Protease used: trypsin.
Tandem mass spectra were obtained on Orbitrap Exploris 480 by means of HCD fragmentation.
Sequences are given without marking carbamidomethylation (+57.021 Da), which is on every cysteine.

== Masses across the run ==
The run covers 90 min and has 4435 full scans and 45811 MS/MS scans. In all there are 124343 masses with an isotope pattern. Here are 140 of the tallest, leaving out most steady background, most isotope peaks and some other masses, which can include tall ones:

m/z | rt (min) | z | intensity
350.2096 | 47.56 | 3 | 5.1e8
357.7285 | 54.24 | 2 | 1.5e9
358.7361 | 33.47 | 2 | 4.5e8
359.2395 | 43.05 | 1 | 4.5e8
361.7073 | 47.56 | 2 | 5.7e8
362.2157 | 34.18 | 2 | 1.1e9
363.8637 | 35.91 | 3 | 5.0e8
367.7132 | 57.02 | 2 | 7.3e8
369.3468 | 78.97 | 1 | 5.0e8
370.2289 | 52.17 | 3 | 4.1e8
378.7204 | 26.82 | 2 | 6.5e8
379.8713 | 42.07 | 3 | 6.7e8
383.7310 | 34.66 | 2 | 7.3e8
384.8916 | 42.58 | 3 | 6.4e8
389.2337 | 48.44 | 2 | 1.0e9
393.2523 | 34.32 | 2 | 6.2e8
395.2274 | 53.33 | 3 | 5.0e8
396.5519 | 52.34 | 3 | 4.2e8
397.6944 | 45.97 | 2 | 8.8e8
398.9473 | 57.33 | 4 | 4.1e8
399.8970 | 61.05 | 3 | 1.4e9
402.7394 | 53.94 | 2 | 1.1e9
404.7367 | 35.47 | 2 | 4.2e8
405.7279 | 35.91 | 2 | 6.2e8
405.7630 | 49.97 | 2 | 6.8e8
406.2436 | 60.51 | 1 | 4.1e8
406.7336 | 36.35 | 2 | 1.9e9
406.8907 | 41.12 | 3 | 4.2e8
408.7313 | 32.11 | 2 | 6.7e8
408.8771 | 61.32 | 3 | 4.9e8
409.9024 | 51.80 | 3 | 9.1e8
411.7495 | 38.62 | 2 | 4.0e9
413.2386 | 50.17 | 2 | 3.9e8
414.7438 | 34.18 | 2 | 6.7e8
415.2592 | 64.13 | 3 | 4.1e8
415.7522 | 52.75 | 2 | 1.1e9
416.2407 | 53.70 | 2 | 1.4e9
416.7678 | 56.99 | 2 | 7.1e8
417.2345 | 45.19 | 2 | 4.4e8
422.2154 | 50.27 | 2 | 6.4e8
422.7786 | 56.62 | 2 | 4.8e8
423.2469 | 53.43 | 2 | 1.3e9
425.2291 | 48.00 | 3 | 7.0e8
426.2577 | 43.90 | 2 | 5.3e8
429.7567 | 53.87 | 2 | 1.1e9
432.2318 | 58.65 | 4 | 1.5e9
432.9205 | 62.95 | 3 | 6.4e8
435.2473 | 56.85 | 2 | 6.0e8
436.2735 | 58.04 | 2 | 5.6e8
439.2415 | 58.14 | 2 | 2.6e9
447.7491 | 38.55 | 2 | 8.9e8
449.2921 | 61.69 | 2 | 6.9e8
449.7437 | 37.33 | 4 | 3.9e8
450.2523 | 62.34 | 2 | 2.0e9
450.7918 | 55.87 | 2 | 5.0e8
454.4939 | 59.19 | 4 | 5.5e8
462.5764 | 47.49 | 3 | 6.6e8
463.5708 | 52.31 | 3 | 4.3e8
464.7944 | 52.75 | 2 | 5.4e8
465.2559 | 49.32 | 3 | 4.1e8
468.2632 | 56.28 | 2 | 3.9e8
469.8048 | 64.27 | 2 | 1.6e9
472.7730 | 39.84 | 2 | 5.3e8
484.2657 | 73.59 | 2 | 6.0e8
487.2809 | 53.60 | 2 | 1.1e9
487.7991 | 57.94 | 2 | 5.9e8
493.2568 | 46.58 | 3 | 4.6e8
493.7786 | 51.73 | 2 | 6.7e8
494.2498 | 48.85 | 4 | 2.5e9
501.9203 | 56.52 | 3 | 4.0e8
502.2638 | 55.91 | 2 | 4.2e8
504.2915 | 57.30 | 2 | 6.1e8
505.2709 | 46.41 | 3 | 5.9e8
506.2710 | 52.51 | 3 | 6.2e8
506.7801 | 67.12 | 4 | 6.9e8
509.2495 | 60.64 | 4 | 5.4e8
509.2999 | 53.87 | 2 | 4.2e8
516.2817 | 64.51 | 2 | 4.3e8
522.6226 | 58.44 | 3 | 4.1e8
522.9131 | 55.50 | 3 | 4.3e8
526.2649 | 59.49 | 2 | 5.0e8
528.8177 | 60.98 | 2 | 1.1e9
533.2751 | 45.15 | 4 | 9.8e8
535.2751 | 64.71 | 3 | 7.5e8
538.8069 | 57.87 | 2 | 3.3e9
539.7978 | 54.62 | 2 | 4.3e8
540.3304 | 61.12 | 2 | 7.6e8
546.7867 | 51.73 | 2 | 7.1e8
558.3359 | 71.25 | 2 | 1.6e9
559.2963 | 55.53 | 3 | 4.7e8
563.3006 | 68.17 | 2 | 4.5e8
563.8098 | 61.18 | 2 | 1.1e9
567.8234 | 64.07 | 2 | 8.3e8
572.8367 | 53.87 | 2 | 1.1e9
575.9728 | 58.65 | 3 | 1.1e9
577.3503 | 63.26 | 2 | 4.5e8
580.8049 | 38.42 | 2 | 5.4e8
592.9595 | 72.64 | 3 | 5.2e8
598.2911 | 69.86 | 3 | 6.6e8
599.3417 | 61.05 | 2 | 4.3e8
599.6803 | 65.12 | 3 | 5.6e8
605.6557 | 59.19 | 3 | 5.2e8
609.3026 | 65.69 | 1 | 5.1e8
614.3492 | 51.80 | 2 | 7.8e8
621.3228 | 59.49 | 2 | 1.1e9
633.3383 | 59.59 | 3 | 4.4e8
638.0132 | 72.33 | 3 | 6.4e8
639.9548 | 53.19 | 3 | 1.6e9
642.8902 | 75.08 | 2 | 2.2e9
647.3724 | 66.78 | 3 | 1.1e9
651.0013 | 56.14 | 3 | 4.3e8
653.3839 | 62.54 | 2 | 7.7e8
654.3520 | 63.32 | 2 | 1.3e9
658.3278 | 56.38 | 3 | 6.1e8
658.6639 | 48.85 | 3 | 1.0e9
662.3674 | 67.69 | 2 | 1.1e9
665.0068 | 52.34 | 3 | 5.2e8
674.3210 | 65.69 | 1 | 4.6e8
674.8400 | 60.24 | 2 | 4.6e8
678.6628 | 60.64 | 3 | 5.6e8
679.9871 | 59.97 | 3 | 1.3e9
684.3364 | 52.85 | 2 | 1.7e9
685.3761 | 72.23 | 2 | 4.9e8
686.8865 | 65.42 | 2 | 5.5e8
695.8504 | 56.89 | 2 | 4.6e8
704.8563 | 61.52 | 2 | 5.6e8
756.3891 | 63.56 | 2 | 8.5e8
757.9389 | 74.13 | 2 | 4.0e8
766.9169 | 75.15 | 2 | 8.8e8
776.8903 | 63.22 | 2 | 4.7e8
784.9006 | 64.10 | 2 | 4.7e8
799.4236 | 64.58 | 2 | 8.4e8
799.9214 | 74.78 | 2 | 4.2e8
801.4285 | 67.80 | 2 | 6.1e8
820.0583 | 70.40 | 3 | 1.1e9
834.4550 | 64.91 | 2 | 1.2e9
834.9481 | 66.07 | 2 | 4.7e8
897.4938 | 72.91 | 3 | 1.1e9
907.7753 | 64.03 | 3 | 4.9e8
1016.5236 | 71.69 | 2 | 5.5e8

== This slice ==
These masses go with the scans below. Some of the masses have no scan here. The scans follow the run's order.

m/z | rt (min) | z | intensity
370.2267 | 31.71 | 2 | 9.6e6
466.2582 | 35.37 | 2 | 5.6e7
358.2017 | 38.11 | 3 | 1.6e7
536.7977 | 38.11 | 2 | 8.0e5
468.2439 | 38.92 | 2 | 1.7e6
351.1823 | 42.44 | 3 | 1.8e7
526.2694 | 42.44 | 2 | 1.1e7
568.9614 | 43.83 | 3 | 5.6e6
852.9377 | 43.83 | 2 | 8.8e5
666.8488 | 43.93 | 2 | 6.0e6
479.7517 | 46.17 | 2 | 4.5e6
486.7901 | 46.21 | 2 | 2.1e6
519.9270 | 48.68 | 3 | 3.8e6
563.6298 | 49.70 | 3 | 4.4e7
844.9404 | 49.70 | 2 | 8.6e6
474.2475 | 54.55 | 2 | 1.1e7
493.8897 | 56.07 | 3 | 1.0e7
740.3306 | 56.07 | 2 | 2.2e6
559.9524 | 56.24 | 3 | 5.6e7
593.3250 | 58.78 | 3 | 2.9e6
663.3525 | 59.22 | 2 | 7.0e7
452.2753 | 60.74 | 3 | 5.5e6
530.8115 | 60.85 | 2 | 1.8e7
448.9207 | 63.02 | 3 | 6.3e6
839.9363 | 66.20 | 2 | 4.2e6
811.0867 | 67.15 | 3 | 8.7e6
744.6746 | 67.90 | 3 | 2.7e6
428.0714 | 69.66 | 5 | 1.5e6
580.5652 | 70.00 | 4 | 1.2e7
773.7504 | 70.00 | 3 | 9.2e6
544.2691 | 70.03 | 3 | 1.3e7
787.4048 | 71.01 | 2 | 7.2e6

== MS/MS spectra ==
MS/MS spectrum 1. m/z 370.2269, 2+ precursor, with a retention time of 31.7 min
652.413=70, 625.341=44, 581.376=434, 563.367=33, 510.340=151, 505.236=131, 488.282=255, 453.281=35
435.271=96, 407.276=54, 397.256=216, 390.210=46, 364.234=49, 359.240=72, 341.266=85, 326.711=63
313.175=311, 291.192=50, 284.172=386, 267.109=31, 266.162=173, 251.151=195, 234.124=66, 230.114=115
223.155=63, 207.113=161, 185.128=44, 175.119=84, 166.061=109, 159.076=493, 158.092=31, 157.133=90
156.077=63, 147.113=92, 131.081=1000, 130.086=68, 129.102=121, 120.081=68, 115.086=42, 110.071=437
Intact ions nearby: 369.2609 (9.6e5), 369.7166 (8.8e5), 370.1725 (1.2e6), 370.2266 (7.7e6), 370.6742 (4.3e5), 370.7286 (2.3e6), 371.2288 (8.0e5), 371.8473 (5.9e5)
Putative peptide: SAAIIHK (0.99)
What each peak is: 110.071 [Imm-H], 129.102 [y1-H2O], 130.086 [y1-NH3], 131.081 [a2], 147.113 [y1], 157.133 [int. AI-CO], 159.076 [b2], 185.128 [int. AI], 223.155 [int. IH-CO], 230.114 [b3], 251.151 [int. IH], 266.162 [y2-H2O], 284.172 [y2], 291.192 [y5²⁺], 326.711 [y6²⁺], 364.234 [int. IIH], 397.256 [y3], 435.271 [int. AIIH], 510.340 [y4], 581.376 [y5], 652.413 [y6]

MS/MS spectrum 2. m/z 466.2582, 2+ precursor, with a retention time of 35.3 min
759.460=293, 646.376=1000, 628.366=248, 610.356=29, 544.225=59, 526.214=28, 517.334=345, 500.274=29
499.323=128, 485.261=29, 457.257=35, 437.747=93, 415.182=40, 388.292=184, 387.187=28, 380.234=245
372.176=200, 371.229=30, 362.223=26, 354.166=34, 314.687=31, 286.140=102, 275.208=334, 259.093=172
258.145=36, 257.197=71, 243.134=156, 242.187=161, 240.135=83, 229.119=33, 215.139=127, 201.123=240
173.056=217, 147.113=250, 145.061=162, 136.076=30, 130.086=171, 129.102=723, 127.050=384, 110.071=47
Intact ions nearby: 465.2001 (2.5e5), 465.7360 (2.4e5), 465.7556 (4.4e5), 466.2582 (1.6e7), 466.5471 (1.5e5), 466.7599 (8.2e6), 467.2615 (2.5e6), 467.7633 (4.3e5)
Putative peptide: GDIEEIKK (0.99)
What each peak is: 129.102 [y1-H2O], 130.086 [y1-NH3], 145.061 [a2], 147.113 [y1], 173.056 [b2], 201.123 [int. DI-CO], 215.139 [int. IE-CO], 229.119 [int. DI], 242.187 [int. IK], 243.134 [int. IE], 257.197 [y2-H2O], 258.145 [a3], 259.093 [int. EE], 275.208 [y2], 286.140 [b3], 314.687 [y5-H2O²⁺], 354.166 [int. IEE-H2O], 371.229 [y6-H2O²⁺], 372.176 [int. IEE], 380.234 [y6²⁺], 387.187 [a4], 388.292 [y3], 415.182 [b4], 437.747 [y7²⁺], 457.257 [precursor-H2O²⁺], 485.261 [int. IEEI], 499.323 [y4-H2O], 500.274 [int. EEIK], 517.334 [y4], 526.214 [b5-H2O], 544.225 [b5], 628.366 [y5-H2O], 646.376 [y5], 759.460 [y6]

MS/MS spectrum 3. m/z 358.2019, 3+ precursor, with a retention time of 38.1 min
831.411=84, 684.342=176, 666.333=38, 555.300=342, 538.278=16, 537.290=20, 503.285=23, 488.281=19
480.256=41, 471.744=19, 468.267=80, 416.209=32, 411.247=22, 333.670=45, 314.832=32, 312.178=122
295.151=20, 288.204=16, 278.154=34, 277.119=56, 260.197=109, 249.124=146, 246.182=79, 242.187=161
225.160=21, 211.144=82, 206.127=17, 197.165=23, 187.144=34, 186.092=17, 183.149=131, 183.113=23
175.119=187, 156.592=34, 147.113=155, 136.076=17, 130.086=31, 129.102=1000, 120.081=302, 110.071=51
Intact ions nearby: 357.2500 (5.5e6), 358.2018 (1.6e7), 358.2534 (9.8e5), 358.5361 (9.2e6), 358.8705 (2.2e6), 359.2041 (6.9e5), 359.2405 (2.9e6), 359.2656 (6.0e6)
Putative peptide: LKFESGVHR (0.99)
What each peak is: 110.071 [Imm-H], 120.081 [Imm-F], 156.592 [y2²⁺], 175.119 [y1], 206.127 [y3²⁺], 225.160 [b2-NH3], 242.187 [b2], 249.124 [int. FE-CO], 277.119 [int. FE], 278.154 [y5²⁺], 295.151 [y2-NH3], 312.178 [y2], 333.670 [y6-H2O²⁺], 411.247 [y3], 416.209 [y7²⁺], 468.267 [y4], 471.744 [y8-NH3²⁺], 480.256 [y8²⁺], 537.290 [y5-H2O], 538.278 [y5-NH3], 555.300 [y5], 666.333 [y6-H2O], 684.342 [y6], 831.411 [y7]

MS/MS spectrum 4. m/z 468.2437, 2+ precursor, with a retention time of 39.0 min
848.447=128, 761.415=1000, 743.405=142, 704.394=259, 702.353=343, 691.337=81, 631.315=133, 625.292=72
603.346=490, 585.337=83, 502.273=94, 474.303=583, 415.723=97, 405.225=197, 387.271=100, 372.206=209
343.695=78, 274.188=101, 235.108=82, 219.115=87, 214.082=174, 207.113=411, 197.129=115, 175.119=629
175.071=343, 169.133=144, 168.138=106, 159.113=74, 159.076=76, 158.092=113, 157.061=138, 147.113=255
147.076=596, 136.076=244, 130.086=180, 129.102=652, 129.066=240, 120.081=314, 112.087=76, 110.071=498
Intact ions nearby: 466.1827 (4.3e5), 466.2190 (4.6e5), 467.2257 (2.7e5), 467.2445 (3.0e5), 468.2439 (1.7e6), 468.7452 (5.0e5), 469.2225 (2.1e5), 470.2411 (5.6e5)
Putative peptide: SSGTESLVR (0.99)
What each peak is: 112.087 [Imm-R-NH3], 147.076 [a2], 157.061 [b2-H2O], 158.092 [y1-NH3], 159.076 [int. GT], 175.071 [b2], 175.119 [y1], 214.082 [b3-H2O], 274.188 [y2], 343.695 [y6-H2O²⁺], 372.206 [y7-H2O²⁺], 387.271 [y3], 415.723 [y8-H2O²⁺], 474.303 [y4], 585.337 [y5-H2O], 603.346 [y5], 704.394 [y6], 743.405 [y7-H2O], 761.415 [y7], 848.447 [y8]

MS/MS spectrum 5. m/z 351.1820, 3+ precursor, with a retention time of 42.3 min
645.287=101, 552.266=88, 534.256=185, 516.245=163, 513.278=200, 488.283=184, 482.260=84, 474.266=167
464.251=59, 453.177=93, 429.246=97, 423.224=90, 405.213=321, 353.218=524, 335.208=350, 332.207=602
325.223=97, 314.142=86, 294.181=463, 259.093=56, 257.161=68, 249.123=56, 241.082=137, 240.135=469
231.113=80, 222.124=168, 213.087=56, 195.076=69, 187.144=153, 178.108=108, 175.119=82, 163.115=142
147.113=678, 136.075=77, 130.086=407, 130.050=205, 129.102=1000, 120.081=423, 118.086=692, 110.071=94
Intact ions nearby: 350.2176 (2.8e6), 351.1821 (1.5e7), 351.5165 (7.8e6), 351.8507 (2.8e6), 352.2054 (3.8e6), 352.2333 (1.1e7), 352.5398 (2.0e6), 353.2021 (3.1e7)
Putative peptide: EKLEEEFK (0.99)
What each peak is: 120.081 [Imm-F], 129.102 [y1-H2O], 130.086 [y1-NH3], 147.113 [y1], 240.135 [b2-H2O], 241.082 [int. EE-H2O], 259.093 [int. EE], 294.181 [y2], 353.218 [b3-H2O], 405.213 [y3-H2O], 423.224 [y3], 482.260 [b4-H2O], 534.256 [y4-H2O], 552.266 [y4]

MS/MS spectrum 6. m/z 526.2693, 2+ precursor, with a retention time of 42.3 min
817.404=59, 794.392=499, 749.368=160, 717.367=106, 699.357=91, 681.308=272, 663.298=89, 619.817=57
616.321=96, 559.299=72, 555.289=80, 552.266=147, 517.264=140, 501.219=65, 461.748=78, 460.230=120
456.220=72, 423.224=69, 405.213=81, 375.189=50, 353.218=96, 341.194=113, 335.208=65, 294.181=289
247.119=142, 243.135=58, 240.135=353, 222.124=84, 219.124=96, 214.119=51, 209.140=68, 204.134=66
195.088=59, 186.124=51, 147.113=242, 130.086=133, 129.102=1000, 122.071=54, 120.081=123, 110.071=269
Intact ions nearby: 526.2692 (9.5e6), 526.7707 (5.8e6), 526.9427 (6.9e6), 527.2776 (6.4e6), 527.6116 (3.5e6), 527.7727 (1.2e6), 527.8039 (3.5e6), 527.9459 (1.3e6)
Same neutral mass as scan 5, in a different charge state and at about the same time. The peaks in common include that scan's y1, y2, y3 and y4.
Putative peptide: EKLEEEFK (0.99)
What each peak is: 120.081 [Imm-F], 129.102 [y1-H2O], 130.086 [y1-NH3], 147.113 [y1], 240.135 [b2-H2O], 243.135 [int. LE], 294.181 [y2], 353.218 [b3-H2O], 405.213 [y3-H2O], 423.224 [y3], 461.748 [y7²⁺], 501.219 [int. LEEE], 517.264 [precursor-H2O²⁺], 552.266 [y4], 663.298 [y5-H2O], 681.308 [y5], 794.392 [y6]

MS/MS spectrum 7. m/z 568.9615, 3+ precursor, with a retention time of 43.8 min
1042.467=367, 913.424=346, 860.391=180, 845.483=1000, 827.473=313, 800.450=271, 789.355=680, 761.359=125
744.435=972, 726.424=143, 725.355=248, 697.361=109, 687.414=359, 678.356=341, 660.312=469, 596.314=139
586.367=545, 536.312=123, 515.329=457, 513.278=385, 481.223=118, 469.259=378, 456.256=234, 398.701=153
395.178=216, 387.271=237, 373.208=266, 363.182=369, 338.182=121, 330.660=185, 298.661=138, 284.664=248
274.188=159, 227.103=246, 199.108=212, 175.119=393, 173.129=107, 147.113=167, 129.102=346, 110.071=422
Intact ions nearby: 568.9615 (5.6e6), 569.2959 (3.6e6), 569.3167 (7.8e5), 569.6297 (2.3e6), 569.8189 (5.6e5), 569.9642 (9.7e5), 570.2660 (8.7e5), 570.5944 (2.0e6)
Putative peptide: GRIEGM[Oxidation]EATGTAQIVR (0.99)
What each peak is: 175.119 [y1], 274.188 [y2], 330.660 [b6²⁺], 387.271 [y3], 395.178 [b7²⁺], 456.256 [b4], 481.223 [b9²⁺], 513.278 [b5], 515.329 [y4], 586.367 [y5], 596.314 [b6-CH4SO], 660.312 [b6], 687.414 [y6], 725.355 [b7-CH4SO], 726.424 [y7-H2O], 744.435 [y7], 761.359 [a7], 789.355 [b7], 827.473 [y8-H2O], 845.483 [y8], 860.391 [b8]

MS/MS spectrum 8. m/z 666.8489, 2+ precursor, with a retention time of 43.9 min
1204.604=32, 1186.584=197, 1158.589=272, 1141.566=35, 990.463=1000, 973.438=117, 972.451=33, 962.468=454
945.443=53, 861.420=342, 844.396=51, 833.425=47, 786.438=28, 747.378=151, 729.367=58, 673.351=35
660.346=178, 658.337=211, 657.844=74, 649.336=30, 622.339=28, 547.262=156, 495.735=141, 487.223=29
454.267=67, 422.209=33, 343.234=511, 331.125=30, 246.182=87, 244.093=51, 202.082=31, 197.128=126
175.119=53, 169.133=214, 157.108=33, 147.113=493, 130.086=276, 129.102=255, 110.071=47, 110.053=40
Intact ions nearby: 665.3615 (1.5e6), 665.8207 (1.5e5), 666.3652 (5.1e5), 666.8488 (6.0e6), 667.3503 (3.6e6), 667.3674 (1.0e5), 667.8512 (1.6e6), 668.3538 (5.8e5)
Putative peptide: RFNELSNEPVK (0.99)
What each peak is: 129.102 [y1-H2O], 130.086 [y1-NH3], 147.113 [y1], 169.133 [int. PV-CO], 197.128 [int. PV], 202.082 [int. SN], 244.093 [int. NE], 246.182 [y2], 331.125 [int. SNE], 343.234 [y3], 422.209 [b7-H2O²⁺], 454.267 [y4-H2O], 487.223 [b8-NH3²⁺], 495.735 [b8²⁺], 547.262 [b4], 657.844 [precursor-H2O²⁺], 658.337 [precursor-NH3²⁺], 660.346 [b5], 673.351 [y6], 729.367 [b6-H2O], 747.378 [b6], 786.438 [y7], 833.425 [a7], 844.396 [b7-NH3], 861.420 [b7], 962.468 [a8], 972.451 [b8-H2O], 973.438 [b8-NH3], 990.463 [b8], 1158.589 [a10], 1186.584 [b10]

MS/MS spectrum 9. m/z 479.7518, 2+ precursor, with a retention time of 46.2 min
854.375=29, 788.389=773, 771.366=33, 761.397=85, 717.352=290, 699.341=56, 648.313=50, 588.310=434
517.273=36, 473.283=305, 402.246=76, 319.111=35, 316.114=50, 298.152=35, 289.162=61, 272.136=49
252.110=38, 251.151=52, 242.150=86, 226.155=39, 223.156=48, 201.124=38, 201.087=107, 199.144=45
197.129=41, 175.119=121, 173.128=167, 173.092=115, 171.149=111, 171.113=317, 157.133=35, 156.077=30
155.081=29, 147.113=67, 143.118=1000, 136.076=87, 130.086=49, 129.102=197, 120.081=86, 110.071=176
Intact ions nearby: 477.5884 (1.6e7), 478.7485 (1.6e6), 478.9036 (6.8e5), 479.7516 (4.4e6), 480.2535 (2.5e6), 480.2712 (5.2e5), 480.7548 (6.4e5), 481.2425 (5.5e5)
Putative peptide: GIAEDALNR (0.99)
What each peak is: 143.118 [a2], 171.113 [b2], 173.092 [int. AE-CO], 175.119 [y1], 201.087 [int. AE], 242.150 [b3], 272.136 [y2-NH3], 289.162 [y2], 316.114 [int. AED], 402.246 [y3], 473.283 [y4], 588.310 [y5], 699.341 [y6-H2O], 717.352 [y6], 771.366 [y7-NH3], 788.389 [y7]

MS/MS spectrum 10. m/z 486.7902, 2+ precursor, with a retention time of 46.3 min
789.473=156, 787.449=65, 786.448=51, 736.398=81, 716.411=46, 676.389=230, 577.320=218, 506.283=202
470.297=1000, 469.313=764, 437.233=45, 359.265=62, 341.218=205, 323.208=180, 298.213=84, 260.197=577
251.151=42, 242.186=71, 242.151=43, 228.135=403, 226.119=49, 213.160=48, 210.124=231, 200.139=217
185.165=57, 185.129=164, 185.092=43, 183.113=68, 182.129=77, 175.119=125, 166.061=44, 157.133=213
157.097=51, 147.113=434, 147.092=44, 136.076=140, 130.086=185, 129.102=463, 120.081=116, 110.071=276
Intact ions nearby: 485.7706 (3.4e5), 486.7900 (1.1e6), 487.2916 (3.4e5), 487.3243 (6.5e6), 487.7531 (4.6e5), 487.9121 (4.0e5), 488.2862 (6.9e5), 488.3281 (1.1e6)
Putative peptide: unassigned

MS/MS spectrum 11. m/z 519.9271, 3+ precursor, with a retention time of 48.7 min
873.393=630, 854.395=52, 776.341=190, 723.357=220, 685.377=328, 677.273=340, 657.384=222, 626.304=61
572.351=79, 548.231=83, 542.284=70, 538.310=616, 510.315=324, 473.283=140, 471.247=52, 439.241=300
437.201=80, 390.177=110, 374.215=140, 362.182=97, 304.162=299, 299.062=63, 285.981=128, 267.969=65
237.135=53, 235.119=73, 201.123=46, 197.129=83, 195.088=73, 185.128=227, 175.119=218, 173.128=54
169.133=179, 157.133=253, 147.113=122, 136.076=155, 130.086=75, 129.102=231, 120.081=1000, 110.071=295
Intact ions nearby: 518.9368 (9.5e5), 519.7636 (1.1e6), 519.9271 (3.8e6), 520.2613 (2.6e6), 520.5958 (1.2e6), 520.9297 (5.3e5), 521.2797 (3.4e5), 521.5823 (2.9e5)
Putative peptide: RPGQVFPVEEDER (0.99)
What each peak is: 120.081 [Imm-F], 169.133 [int. PV-CO], 175.119 [y1], 197.129 [int. PV], 237.135 [b2-NH3], 304.162 [y2], 437.201 [y7²⁺], 439.241 [b4], 510.315 [a5], 538.310 [b5], 548.231 [y4], 657.384 [a6], 677.273 [y5], 685.377 [b6], 776.341 [y6], 873.393 [y7]

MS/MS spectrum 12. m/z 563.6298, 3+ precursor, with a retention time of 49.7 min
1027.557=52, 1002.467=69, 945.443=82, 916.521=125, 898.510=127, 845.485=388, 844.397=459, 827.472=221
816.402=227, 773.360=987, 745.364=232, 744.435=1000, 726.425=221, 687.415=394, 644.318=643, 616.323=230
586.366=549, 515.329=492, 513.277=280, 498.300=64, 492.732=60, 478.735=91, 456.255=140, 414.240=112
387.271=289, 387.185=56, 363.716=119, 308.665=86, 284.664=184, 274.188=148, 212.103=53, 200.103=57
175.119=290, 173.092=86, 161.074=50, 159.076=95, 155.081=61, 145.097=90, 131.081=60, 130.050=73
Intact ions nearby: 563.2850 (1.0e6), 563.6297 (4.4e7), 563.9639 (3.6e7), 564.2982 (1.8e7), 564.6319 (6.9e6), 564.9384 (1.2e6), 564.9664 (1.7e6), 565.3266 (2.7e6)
Relative to scan 7, the neutral mass is about 16.00 Da lighter. Recurring here: that scan's y1, y2, y3, y4, y5, y6, y7 and y8. Moved by the same mass, divided by the ion's charge: scan 7's b6 to 644.318, b7 to 773.360, b7²⁺ to 387.185, b8 to 844.397.
Putative peptide: GRIEGMEATGTAQIVR (0.99)
What each peak is: 131.081 [int. TG-CO], 145.097 [int. AT-CO], 155.081 [int. AT-H2O], 159.076 [int. TG], 173.092 [int. AT], 175.119 [y1], 200.103 [int. AQ], 274.188 [y2], 363.716 [y7-H2O²⁺], 387.185 [b7²⁺], 387.271 [y3], 414.240 [y8-H2O²⁺], 456.255 [b4], 492.732 [b10-H2O²⁺], 498.300 [y4-NH3], 513.277 [b5], 515.329 [y4], 586.366 [y5], 616.323 [a6], 644.318 [b6], 687.415 [y6], 726.425 [y7-H2O], 744.435 [y7], 745.364 [a7], 773.360 [b7], 816.402 [a8], 827.472 [y8-H2O], 844.397 [b8], 845.485 [y8], 898.510 [y9-H2O], 916.521 [y9], 945.443 [b9], 1002.467 [b10], 1027.557 [y10-H2O]

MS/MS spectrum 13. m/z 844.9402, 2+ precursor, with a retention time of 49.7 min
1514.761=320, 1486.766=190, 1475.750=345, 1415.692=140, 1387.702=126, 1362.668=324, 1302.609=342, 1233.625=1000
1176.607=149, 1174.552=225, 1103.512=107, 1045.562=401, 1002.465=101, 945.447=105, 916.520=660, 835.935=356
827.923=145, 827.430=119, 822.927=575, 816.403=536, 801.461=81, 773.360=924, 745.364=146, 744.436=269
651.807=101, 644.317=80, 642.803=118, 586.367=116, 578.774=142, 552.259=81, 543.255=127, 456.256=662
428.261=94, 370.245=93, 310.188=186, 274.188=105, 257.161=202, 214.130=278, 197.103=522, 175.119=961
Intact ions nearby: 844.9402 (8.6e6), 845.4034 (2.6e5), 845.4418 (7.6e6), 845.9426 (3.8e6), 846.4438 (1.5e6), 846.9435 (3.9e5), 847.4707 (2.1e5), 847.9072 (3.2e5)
The same neutral mass as scan 12, at another charge and at about the same time. Shared peaks include scan 12's b7, b9, b10, y1, y2, y5, y7 and y9.
Putative peptide: GRIEGMEATGTAQIVR (0.99)
What each peak is: 175.119 [y1], 197.103 [b2-NH3], 214.130 [b2], 257.161 [y2-NH3], 274.188 [y2], 310.188 [b3-NH3], 370.245 [y3-NH3], 428.261 [a4], 456.256 [b4], 543.255 [b11-H2O²⁺], 552.259 [b11²⁺], 578.774 [b12-H2O²⁺], 586.367 [y5], 642.803 [b13-H2O²⁺], 644.317 [b6], 651.807 [b13²⁺], 744.436 [y7], 745.364 [a7], 773.360 [b7], 835.935 [precursor-H2O²⁺], 916.520 [y9], 945.447 [b9], 1002.465 [b10], 1045.562 [y10], 1103.512 [b11], 1174.552 [b12], 1176.607 [y11], 1233.625 [y12], 1302.609 [b13], 1362.668 [y13], 1387.702 [a14], 1415.692 [b14], 1475.750 [y14], 1486.766 [a15], 1514.761 [b15]

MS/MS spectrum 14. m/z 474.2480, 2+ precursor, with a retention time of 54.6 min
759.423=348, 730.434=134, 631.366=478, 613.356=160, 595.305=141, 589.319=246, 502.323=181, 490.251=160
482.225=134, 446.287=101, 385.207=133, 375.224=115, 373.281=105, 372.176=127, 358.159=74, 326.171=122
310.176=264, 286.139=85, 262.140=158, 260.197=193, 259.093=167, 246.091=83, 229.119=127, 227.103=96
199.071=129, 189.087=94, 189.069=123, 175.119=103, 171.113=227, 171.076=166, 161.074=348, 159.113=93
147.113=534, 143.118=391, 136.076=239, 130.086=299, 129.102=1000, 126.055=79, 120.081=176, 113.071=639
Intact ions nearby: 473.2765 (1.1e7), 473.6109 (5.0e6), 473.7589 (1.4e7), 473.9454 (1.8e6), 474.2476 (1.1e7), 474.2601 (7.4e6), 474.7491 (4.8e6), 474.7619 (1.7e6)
Putative peptide: GMGIVDIDK (0.99)
What each peak is: 129.102 [y1-H2O], 130.086 [y1-NH3], 147.113 [y1], 161.074 [a2], 189.069 [b2], 246.091 [b3], 262.140 [y2], 375.224 [y3], 385.207 [int. GIVD], 490.251 [y4], 589.319 [y5], 759.423 [y7]

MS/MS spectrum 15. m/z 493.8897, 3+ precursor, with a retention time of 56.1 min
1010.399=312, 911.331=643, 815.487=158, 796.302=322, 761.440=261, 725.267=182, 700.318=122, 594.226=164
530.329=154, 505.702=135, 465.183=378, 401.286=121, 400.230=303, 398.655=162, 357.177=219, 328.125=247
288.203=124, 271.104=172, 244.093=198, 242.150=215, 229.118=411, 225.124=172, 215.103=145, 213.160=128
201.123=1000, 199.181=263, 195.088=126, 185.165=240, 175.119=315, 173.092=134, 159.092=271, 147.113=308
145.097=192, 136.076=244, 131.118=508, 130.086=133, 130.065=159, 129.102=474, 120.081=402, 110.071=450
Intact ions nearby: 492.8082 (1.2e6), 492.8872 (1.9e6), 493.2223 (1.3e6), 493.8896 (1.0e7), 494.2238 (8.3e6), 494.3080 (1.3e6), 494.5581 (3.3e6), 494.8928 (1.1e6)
Putative peptide: LQDIVDAMEHGHD (0.99)
What each peak is: 110.071 [Imm-H], 225.124 [b2-NH3], 242.150 [b2], 271.104 [y2], 328.125 [y3], 357.177 [b3], 398.655 [y7²⁺], 465.183 [y4], 505.702 [y9²⁺], 594.226 [y5], 725.267 [y6], 796.302 [y7], 911.331 [y8], 1010.399 [y9]

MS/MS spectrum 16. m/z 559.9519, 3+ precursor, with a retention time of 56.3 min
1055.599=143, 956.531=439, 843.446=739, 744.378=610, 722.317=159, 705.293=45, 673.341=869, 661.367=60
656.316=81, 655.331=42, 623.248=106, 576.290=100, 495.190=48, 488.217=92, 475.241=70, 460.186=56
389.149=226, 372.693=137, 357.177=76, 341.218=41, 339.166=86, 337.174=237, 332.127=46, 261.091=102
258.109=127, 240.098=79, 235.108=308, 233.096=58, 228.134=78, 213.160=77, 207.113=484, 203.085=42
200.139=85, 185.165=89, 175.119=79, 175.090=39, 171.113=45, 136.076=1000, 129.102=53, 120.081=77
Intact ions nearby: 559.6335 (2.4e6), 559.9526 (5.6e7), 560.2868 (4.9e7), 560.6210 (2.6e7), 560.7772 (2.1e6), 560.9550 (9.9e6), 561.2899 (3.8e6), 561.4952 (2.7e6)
Putative peptide: YAMEQVIVAPTHYR (0.99)
What each peak is: 136.076 [Imm-Y], 171.113 [int. VA], 175.090 [int. AM-CO], 175.119 [y1], 185.165 [int. VI-CO], 200.139 [int. QV-CO], 203.085 [int. AM], 207.113 [a2], 213.160 [int. VI], 228.134 [int. QV], 233.096 [int. ME-CO], 235.108 [b2], 240.098 [int. EQ-H2O], 258.109 [int. EQ], 261.091 [int. ME], 332.127 [int. AME], 337.174 [y5²⁺], 339.166 [int. EQV-H2O], 341.218 [int. QVI], 357.177 [int. EQV], 372.693 [y6²⁺], 389.149 [int. MEQ], 460.186 [int. AMEQ], 475.241 [y3], 488.217 [int. MEQV], 495.190 [b4], 576.290 [y4], 623.248 [b5], 655.331 [y5-H2O], 656.316 [y5-NH3], 673.341 [y5], 705.293 [b6-NH3], 722.317 [b6], 744.378 [y6], 843.446 [y7], 956.531 [y8], 1055.599 [y9]

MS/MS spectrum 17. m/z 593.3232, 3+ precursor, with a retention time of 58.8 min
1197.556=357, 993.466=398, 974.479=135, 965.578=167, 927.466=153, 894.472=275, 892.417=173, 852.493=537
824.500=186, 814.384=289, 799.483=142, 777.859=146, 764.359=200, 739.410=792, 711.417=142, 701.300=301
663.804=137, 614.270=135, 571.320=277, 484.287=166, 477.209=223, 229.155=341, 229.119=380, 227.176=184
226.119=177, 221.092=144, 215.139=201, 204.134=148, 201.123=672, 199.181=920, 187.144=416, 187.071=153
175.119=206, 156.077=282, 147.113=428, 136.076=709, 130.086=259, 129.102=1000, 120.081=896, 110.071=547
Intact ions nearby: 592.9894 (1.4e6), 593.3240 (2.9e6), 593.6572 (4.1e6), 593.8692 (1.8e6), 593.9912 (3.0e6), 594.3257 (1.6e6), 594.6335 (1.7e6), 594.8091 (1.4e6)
Putative peptide: KETPDALKPQFDFLK with an M+1 precursor (0.50) / SISRDGGHAFYRGLLK with an M+1 precursor (0.10) / something unlisted (0.40)
More than one sequence is compatible with the scan.
What each peak is, taking the likeliest candidate: 120.081 [Imm-F], 129.102 [y1-H2O], 130.086 [y1-NH3], 147.113 [y1], 204.134 [y3²⁺], 894.472 [y7]

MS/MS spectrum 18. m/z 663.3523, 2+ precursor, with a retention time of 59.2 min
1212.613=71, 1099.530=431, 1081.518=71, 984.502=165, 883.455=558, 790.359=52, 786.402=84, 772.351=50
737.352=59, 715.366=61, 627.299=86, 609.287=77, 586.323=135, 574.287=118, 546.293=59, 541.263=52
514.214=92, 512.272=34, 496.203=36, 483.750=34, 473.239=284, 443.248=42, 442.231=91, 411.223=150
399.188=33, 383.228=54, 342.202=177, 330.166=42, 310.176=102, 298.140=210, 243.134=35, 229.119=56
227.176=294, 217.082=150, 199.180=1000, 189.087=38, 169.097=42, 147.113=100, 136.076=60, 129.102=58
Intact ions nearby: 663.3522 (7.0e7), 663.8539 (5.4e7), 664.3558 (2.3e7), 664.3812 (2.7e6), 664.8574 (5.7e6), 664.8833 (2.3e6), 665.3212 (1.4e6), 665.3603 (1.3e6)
Putative peptide: LLDTPAEIYYK (0.99)
What each peak is: 129.102 [y1-H2O], 136.076 [Imm-Y], 147.113 [y1], 169.097 [int. PA], 189.087 [int. DT-CO], 199.180 [a2], 217.082 [int. DT], 227.176 [b2], 229.119 [int. LD], 243.134 [int. EI], 298.140 [int. PAE], 310.176 [y2], 330.166 [int. LDT], 342.202 [b3], 399.188 [int. TPAE], 411.223 [int. PAEI], 442.231 [y7²⁺], 443.248 [b4], 473.239 [y3], 483.750 [y8-H2O²⁺], 541.263 [y9-H2O²⁺], 574.287 [int. PAEIY], 586.323 [y4], 715.366 [y5], 737.352 [int. PAEIYY], 786.402 [y6], 883.455 [y7], 984.502 [y8], 1081.518 [y9-H2O], 1099.530 [y9], 1212.613 [y10]

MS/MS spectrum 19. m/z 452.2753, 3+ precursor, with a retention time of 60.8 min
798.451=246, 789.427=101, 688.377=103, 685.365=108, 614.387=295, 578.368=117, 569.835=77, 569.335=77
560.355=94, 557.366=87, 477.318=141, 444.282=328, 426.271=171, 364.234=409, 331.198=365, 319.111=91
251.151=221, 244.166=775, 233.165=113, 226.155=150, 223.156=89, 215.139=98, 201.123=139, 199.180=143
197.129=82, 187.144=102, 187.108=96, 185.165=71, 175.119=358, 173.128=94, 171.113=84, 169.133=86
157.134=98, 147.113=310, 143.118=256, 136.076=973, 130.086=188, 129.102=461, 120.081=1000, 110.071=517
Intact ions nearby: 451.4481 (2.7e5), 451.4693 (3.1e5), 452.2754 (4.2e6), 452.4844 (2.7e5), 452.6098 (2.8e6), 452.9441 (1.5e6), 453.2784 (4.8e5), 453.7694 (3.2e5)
Putative peptide: LIHITYGILSPK (0.99)
What each peak is: 110.071 [Imm-H], 129.102 [y1-H2O], 130.086 [y1-NH3], 136.076 [Imm-Y], 143.118 [int. GI-CO], 147.113 [y1], 171.113 [int. GI], 173.128 [int. LS-CO], 187.144 [int. IT-CO], 197.129 [int. IT-H2O], 199.180 [a2], 201.123 [int. LS], 215.139 [int. IT], 223.156 [int. IH-CO], 226.155 [y2-H2O], 244.166 [y2], 251.151 [int. IH], 331.198 [y3], 364.234 [b3], 426.271 [y4-H2O], 444.282 [y4], 477.318 [b4], 557.366 [y5], 560.355 [b5-H2O], 578.368 [b5], 614.387 [y6], 798.451 [b7]

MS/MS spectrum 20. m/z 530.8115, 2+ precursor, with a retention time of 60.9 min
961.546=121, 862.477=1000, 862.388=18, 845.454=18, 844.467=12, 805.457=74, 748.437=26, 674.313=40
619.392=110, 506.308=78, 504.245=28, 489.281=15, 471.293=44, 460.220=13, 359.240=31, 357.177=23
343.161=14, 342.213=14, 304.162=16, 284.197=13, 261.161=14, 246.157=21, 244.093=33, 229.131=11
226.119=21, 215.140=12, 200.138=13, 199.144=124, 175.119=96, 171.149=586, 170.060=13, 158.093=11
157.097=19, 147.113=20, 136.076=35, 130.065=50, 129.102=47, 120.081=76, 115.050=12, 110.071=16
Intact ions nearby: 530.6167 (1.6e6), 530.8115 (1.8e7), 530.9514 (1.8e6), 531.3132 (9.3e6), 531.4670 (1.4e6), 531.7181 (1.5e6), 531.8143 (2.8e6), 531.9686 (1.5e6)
Putative peptide: VVGGELFLAR (0.99)
What each peak is: 115.050 [int. GG], 120.081 [Imm-F], 129.102 [int. VG-CO], 157.097 [int. VG], 158.093 [y1-NH3], 171.149 [a2], 175.119 [y1], 199.144 [b2], 229.131 [y2-NH3], 244.093 [int. GGE], 246.157 [y2], 261.161 [int. LF], 342.213 [y3-NH3], 343.161 [int. VGGE], 357.177 [int. GGEL], 359.240 [y3], 489.281 [y4-NH3], 506.308 [y4], 619.392 [y5], 748.437 [y6], 805.457 [y7], 844.467 [y8-H2O], 845.454 [y8-NH3], 862.477 [y8], 961.546 [y9]

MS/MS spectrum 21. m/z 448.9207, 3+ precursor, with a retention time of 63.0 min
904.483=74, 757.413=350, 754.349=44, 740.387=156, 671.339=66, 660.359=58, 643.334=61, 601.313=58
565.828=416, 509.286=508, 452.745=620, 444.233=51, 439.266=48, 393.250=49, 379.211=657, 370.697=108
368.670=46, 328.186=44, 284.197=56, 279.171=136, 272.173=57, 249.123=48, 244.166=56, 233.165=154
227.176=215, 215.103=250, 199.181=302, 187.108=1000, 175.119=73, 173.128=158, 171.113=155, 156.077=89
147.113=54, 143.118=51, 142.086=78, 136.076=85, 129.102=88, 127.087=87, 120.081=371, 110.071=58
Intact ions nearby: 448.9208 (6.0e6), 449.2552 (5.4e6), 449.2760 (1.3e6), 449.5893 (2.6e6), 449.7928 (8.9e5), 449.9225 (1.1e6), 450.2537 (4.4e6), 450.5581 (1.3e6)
Putative peptide: DVILFPTMRPR (0.99)
What each peak is: 120.081 [Imm-F], 175.119 [y1], 187.108 [a2], 199.181 [int. IL-CO], 215.103 [b2], 227.176 [int. IL], 272.173 [y2], 328.186 [b3], 370.697 [y6-NH3²⁺], 379.211 [y6²⁺], 444.233 [y7-NH3²⁺], 452.745 [y7²⁺], 509.286 [y8²⁺], 565.828 [y9²⁺], 643.334 [y5-NH3], 660.359 [y5], 740.387 [y6-NH3], 757.413 [y6], 904.483 [y7]

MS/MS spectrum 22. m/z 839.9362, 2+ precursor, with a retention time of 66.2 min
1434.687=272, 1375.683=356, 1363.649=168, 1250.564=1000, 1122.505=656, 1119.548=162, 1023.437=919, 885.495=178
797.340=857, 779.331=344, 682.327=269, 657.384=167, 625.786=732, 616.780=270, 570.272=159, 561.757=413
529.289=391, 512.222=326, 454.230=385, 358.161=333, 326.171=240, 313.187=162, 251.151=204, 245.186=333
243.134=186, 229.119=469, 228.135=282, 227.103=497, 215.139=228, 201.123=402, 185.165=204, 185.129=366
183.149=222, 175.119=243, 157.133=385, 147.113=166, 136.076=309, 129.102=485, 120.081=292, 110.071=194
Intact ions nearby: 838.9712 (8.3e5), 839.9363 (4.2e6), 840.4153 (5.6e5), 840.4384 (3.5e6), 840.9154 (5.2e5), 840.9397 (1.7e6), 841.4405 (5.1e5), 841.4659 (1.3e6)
Putative peptide: LHEGDTGSPEVQIAIL (0.90)
What each peak is: 110.071 [Imm-H], 157.133 [int. IA-CO], 185.129 [int. IA], 201.123 [int. EV-CO], 227.103 [int. PE], 228.135 [int. VQ], 229.119 [int. EV], 245.186 [y2], 251.151 [b2], 313.187 [int. QIA], 326.171 [int. PEV], 454.230 [int. PEVQ], 512.222 [b10²⁺], 561.757 [b11²⁺], 616.780 [b12-H2O²⁺], 625.786 [b12²⁺], 682.327 [b13²⁺], 779.331 [b8-H2O], 797.340 [b8], 1023.437 [b10], 1122.505 [b11], 1250.564 [b12], 1363.649 [b13], 1434.687 [b14]

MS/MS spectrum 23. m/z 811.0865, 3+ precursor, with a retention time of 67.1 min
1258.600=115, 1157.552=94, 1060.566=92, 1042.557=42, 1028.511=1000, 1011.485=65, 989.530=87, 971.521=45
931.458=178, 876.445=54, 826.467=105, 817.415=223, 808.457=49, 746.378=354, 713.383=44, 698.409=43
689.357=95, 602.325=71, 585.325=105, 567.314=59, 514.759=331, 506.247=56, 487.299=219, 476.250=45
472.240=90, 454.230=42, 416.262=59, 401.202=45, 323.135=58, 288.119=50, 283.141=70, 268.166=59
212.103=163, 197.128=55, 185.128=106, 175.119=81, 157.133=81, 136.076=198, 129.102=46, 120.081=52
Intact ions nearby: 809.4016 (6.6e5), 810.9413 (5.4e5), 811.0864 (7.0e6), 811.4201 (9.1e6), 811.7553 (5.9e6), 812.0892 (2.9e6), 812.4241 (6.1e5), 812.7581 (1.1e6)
Putative peptide: LATGEIIGAYALTEPNAGSDAGALR (0.99)
What each peak is: 136.076 [Imm-Y], 157.133 [a2], 175.119 [y1], 185.128 [b2], 212.103 [int. PN], 268.166 [b3-H2O], 283.141 [int. PNA], 288.119 [int. TGE], 401.202 [int. TGEI], 416.262 [y4], 454.230 [b5-H2O], 472.240 [b5], 487.299 [y5], 506.247 [y11-NH3²⁺], 514.759 [y11²⁺], 567.314 [b6-H2O], 585.325 [b6], 602.325 [y6], 689.357 [y7], 698.409 [b7], 746.378 [y8], 808.457 [b9-H2O], 817.415 [y9], 826.467 [b9], 931.458 [y10], 971.521 [b10-H2O], 989.530 [b10], 1011.485 [y11-NH3], 1028.511 [y11], 1042.557 [b11-H2O], 1060.566 [b11], 1157.552 [y12], 1258.600 [y13]

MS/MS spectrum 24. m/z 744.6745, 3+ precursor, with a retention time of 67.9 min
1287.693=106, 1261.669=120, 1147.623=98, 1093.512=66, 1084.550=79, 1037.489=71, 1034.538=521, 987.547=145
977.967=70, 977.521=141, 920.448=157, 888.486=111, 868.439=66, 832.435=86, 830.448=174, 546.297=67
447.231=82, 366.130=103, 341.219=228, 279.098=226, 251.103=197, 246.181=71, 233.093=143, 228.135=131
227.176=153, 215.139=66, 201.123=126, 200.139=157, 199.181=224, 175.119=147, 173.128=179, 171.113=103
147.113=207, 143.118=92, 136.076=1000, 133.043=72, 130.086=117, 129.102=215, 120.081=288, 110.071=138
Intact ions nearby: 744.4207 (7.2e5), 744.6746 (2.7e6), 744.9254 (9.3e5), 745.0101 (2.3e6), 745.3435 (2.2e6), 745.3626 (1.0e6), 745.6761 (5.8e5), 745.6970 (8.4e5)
Putative peptide: YDSMTLGNHEFNFGLEMVK (0.90)
What each peak is: 110.071 [Imm-H], 120.081 [Imm-F], 129.102 [y1-H2O], 130.086 [y1-NH3], 136.076 [Imm-Y], 143.118 [int. LG-CO], 147.113 [y1], 171.113 [int. LG], 215.139 [int. TL], 246.181 [y2], 251.103 [a2], 279.098 [b2], 366.130 [b3], 920.448 [y8-NH3], 1084.550 [y9]
Likely also present: LINIGFGNIVSANR, charge 2, m/z 744.42; its peaks: 175.119 [y1], 227.176 [b2], 341.219 [b3], 447.231 [y4], 546.297 [y5], 830.448 [y8], 977.521 [y9], 1034.538 [y10], 1147.623 [y11], 1261.669 [y12]

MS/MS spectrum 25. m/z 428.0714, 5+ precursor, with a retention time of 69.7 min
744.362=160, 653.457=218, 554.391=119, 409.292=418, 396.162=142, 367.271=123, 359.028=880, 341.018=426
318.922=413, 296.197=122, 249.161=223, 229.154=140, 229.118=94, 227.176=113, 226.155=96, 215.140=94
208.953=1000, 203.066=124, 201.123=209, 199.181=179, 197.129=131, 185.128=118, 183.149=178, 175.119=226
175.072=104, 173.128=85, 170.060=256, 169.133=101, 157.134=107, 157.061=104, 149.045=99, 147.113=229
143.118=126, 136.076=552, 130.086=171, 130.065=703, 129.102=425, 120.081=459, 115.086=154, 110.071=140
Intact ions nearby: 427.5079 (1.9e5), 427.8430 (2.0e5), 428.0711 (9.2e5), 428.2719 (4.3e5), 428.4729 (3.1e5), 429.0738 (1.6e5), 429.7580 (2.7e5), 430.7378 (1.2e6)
Putative peptide: none found

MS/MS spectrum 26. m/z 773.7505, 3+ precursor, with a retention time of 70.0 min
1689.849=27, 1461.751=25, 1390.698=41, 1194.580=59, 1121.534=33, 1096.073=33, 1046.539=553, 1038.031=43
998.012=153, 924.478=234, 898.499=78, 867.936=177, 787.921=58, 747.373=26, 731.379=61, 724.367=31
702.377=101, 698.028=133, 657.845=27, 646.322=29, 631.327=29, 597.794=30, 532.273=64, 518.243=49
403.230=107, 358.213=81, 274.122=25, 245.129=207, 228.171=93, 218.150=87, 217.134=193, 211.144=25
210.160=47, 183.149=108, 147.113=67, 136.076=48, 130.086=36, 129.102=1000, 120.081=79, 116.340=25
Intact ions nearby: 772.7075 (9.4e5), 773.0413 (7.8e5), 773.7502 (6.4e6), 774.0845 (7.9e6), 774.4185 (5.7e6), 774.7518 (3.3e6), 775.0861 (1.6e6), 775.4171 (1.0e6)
Putative peptide: KVPFLCLFMREPVGLEGQAK (0.99)
What each peak is: 120.081 [Imm-F], 129.102 [y1-H2O], 130.086 [y1-NH3], 147.113 [y1], 210.160 [b2-H2O], 211.144 [b2-NH3], 217.134 [int. PF-CO], 218.150 [y2], 228.171 [b2], 245.129 [int. PF], 274.122 [int. LC], 358.213 [int. PFL], 403.230 [y4], 518.243 [int. PFLC], 532.273 [y5], 631.327 [int. PFLCL], 657.845 [y12²⁺], 698.028 [y18³⁺], 702.377 [y7], 731.379 [y13²⁺], 787.921 [y14²⁺], 867.936 [y15²⁺], 898.499 [y9], 924.478 [y16²⁺], 998.012 [y17²⁺], 1038.031 [y18-NH3²⁺], 1046.539 [y18²⁺], 1096.073 [y19²⁺], 1461.751 [y13]

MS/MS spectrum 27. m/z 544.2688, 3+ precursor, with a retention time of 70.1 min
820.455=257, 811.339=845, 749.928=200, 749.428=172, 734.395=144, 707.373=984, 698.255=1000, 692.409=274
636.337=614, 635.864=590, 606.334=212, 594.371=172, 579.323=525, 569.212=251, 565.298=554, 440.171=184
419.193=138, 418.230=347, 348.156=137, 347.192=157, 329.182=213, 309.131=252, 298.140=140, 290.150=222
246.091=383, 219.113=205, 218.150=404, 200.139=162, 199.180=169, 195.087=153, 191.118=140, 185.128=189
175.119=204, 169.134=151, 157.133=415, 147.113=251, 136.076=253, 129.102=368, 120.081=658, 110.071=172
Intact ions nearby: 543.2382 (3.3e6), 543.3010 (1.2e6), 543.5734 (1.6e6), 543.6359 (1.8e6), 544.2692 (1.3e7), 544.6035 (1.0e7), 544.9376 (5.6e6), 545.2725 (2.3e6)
Putative peptide: GHNMEELLAAFAEAK (0.99)
What each peak is: 110.071 [Imm-H], 120.081 [Imm-F], 129.102 [y1-H2O], 147.113 [y1], 157.133 [int. LA-CO], 185.128 [int. LA], 191.118 [int. AF-CO], 195.087 [b2], 200.139 [y2-H2O], 218.150 [y2], 219.113 [int. AF], 246.091 [int. NM], 290.150 [int. AAF], 309.131 [b3], 329.182 [y3-H2O], 347.192 [y3], 348.156 [int. FAE], 418.230 [y4], 419.193 [int. AFAE], 440.171 [b4], 565.298 [y5], 569.212 [b5], 636.337 [y6], 698.255 [b6], 707.373 [y7], 811.339 [b7], 820.455 [y8]

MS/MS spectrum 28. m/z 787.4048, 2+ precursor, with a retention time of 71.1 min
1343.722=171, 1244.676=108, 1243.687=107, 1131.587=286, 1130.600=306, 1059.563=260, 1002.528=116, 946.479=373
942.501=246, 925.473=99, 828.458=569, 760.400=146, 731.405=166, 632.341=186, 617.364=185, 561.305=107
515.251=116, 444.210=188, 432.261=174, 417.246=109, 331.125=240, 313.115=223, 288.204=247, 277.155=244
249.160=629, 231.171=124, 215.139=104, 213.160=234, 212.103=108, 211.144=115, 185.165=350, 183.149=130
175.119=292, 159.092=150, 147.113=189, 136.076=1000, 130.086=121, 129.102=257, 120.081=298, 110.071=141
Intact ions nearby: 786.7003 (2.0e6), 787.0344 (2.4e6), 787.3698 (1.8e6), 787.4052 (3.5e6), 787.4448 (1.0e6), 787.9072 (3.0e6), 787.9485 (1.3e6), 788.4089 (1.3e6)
Putative peptide: DSQLALWQAEWVK (0.99)
What each peak is: 129.102 [y1-H2O], 130.086 [y1-NH3], 147.113 [y1], 159.092 [Imm-W], 313.115 [b3-H2O], 331.125 [b3], 432.261 [y3], 444.210 [b4], 515.251 [b5], 561.305 [y4], 632.341 [y5], 760.400 [y6], 946.479 [y7], 1059.563 [y8], 1130.600 [y9], 1243.687 [y10]

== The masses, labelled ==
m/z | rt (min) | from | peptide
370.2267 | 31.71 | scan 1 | SAAIIHK
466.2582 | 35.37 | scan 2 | GDIEEIKK
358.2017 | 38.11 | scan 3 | LKFESGVHR
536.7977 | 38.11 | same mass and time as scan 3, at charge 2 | LKFESGVHR
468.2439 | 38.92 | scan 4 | SSGTESLVR
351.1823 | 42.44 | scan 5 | EKLEEEFK
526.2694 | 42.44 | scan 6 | EKLEEEFK
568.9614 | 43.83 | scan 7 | GRIEGM[Oxidation]EATGTAQIVR
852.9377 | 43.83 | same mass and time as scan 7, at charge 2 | GRIEGM[Oxidation]EATGTAQIVR
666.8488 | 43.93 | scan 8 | RFNELSNEPVK
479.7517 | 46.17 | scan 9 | GIAEDALNR
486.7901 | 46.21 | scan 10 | unknown
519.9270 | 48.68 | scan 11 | RPGQVFPVEEDER
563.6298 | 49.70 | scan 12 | GRIEGMEATGTAQIVR
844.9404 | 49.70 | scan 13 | GRIEGMEATGTAQIVR
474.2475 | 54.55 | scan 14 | GMGIVDIDK
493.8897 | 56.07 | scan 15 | LQDIVDAMEHGHD
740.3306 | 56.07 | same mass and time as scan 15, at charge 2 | LQDIVDAMEHGHD
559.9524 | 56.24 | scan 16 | YAMEQVIVAPTHYR
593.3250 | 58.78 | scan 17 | KETPDALKPQFDFLK with an M+1 precursor (uncertain)
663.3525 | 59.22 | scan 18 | LLDTPAEIYYK
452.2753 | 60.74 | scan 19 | LIHITYGILSPK
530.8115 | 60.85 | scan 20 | VVGGELFLAR
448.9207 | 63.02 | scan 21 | DVILFPTMRPR
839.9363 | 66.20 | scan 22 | LHEGDTGSPEVQIAIL
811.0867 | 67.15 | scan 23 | LATGEIIGAYALTEPNAGSDAGALR
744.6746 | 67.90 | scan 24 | YDSMTLGNHEFNFGLEMVK
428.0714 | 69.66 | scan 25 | unknown
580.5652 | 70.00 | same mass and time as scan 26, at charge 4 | KVPFLCLFMREPVGLEGQAK
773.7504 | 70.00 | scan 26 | KVPFLCLFMREPVGLEGQAK
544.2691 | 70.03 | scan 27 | GHNMEELLAAFAEAK
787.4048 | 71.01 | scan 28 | DSQLALWQAEWVK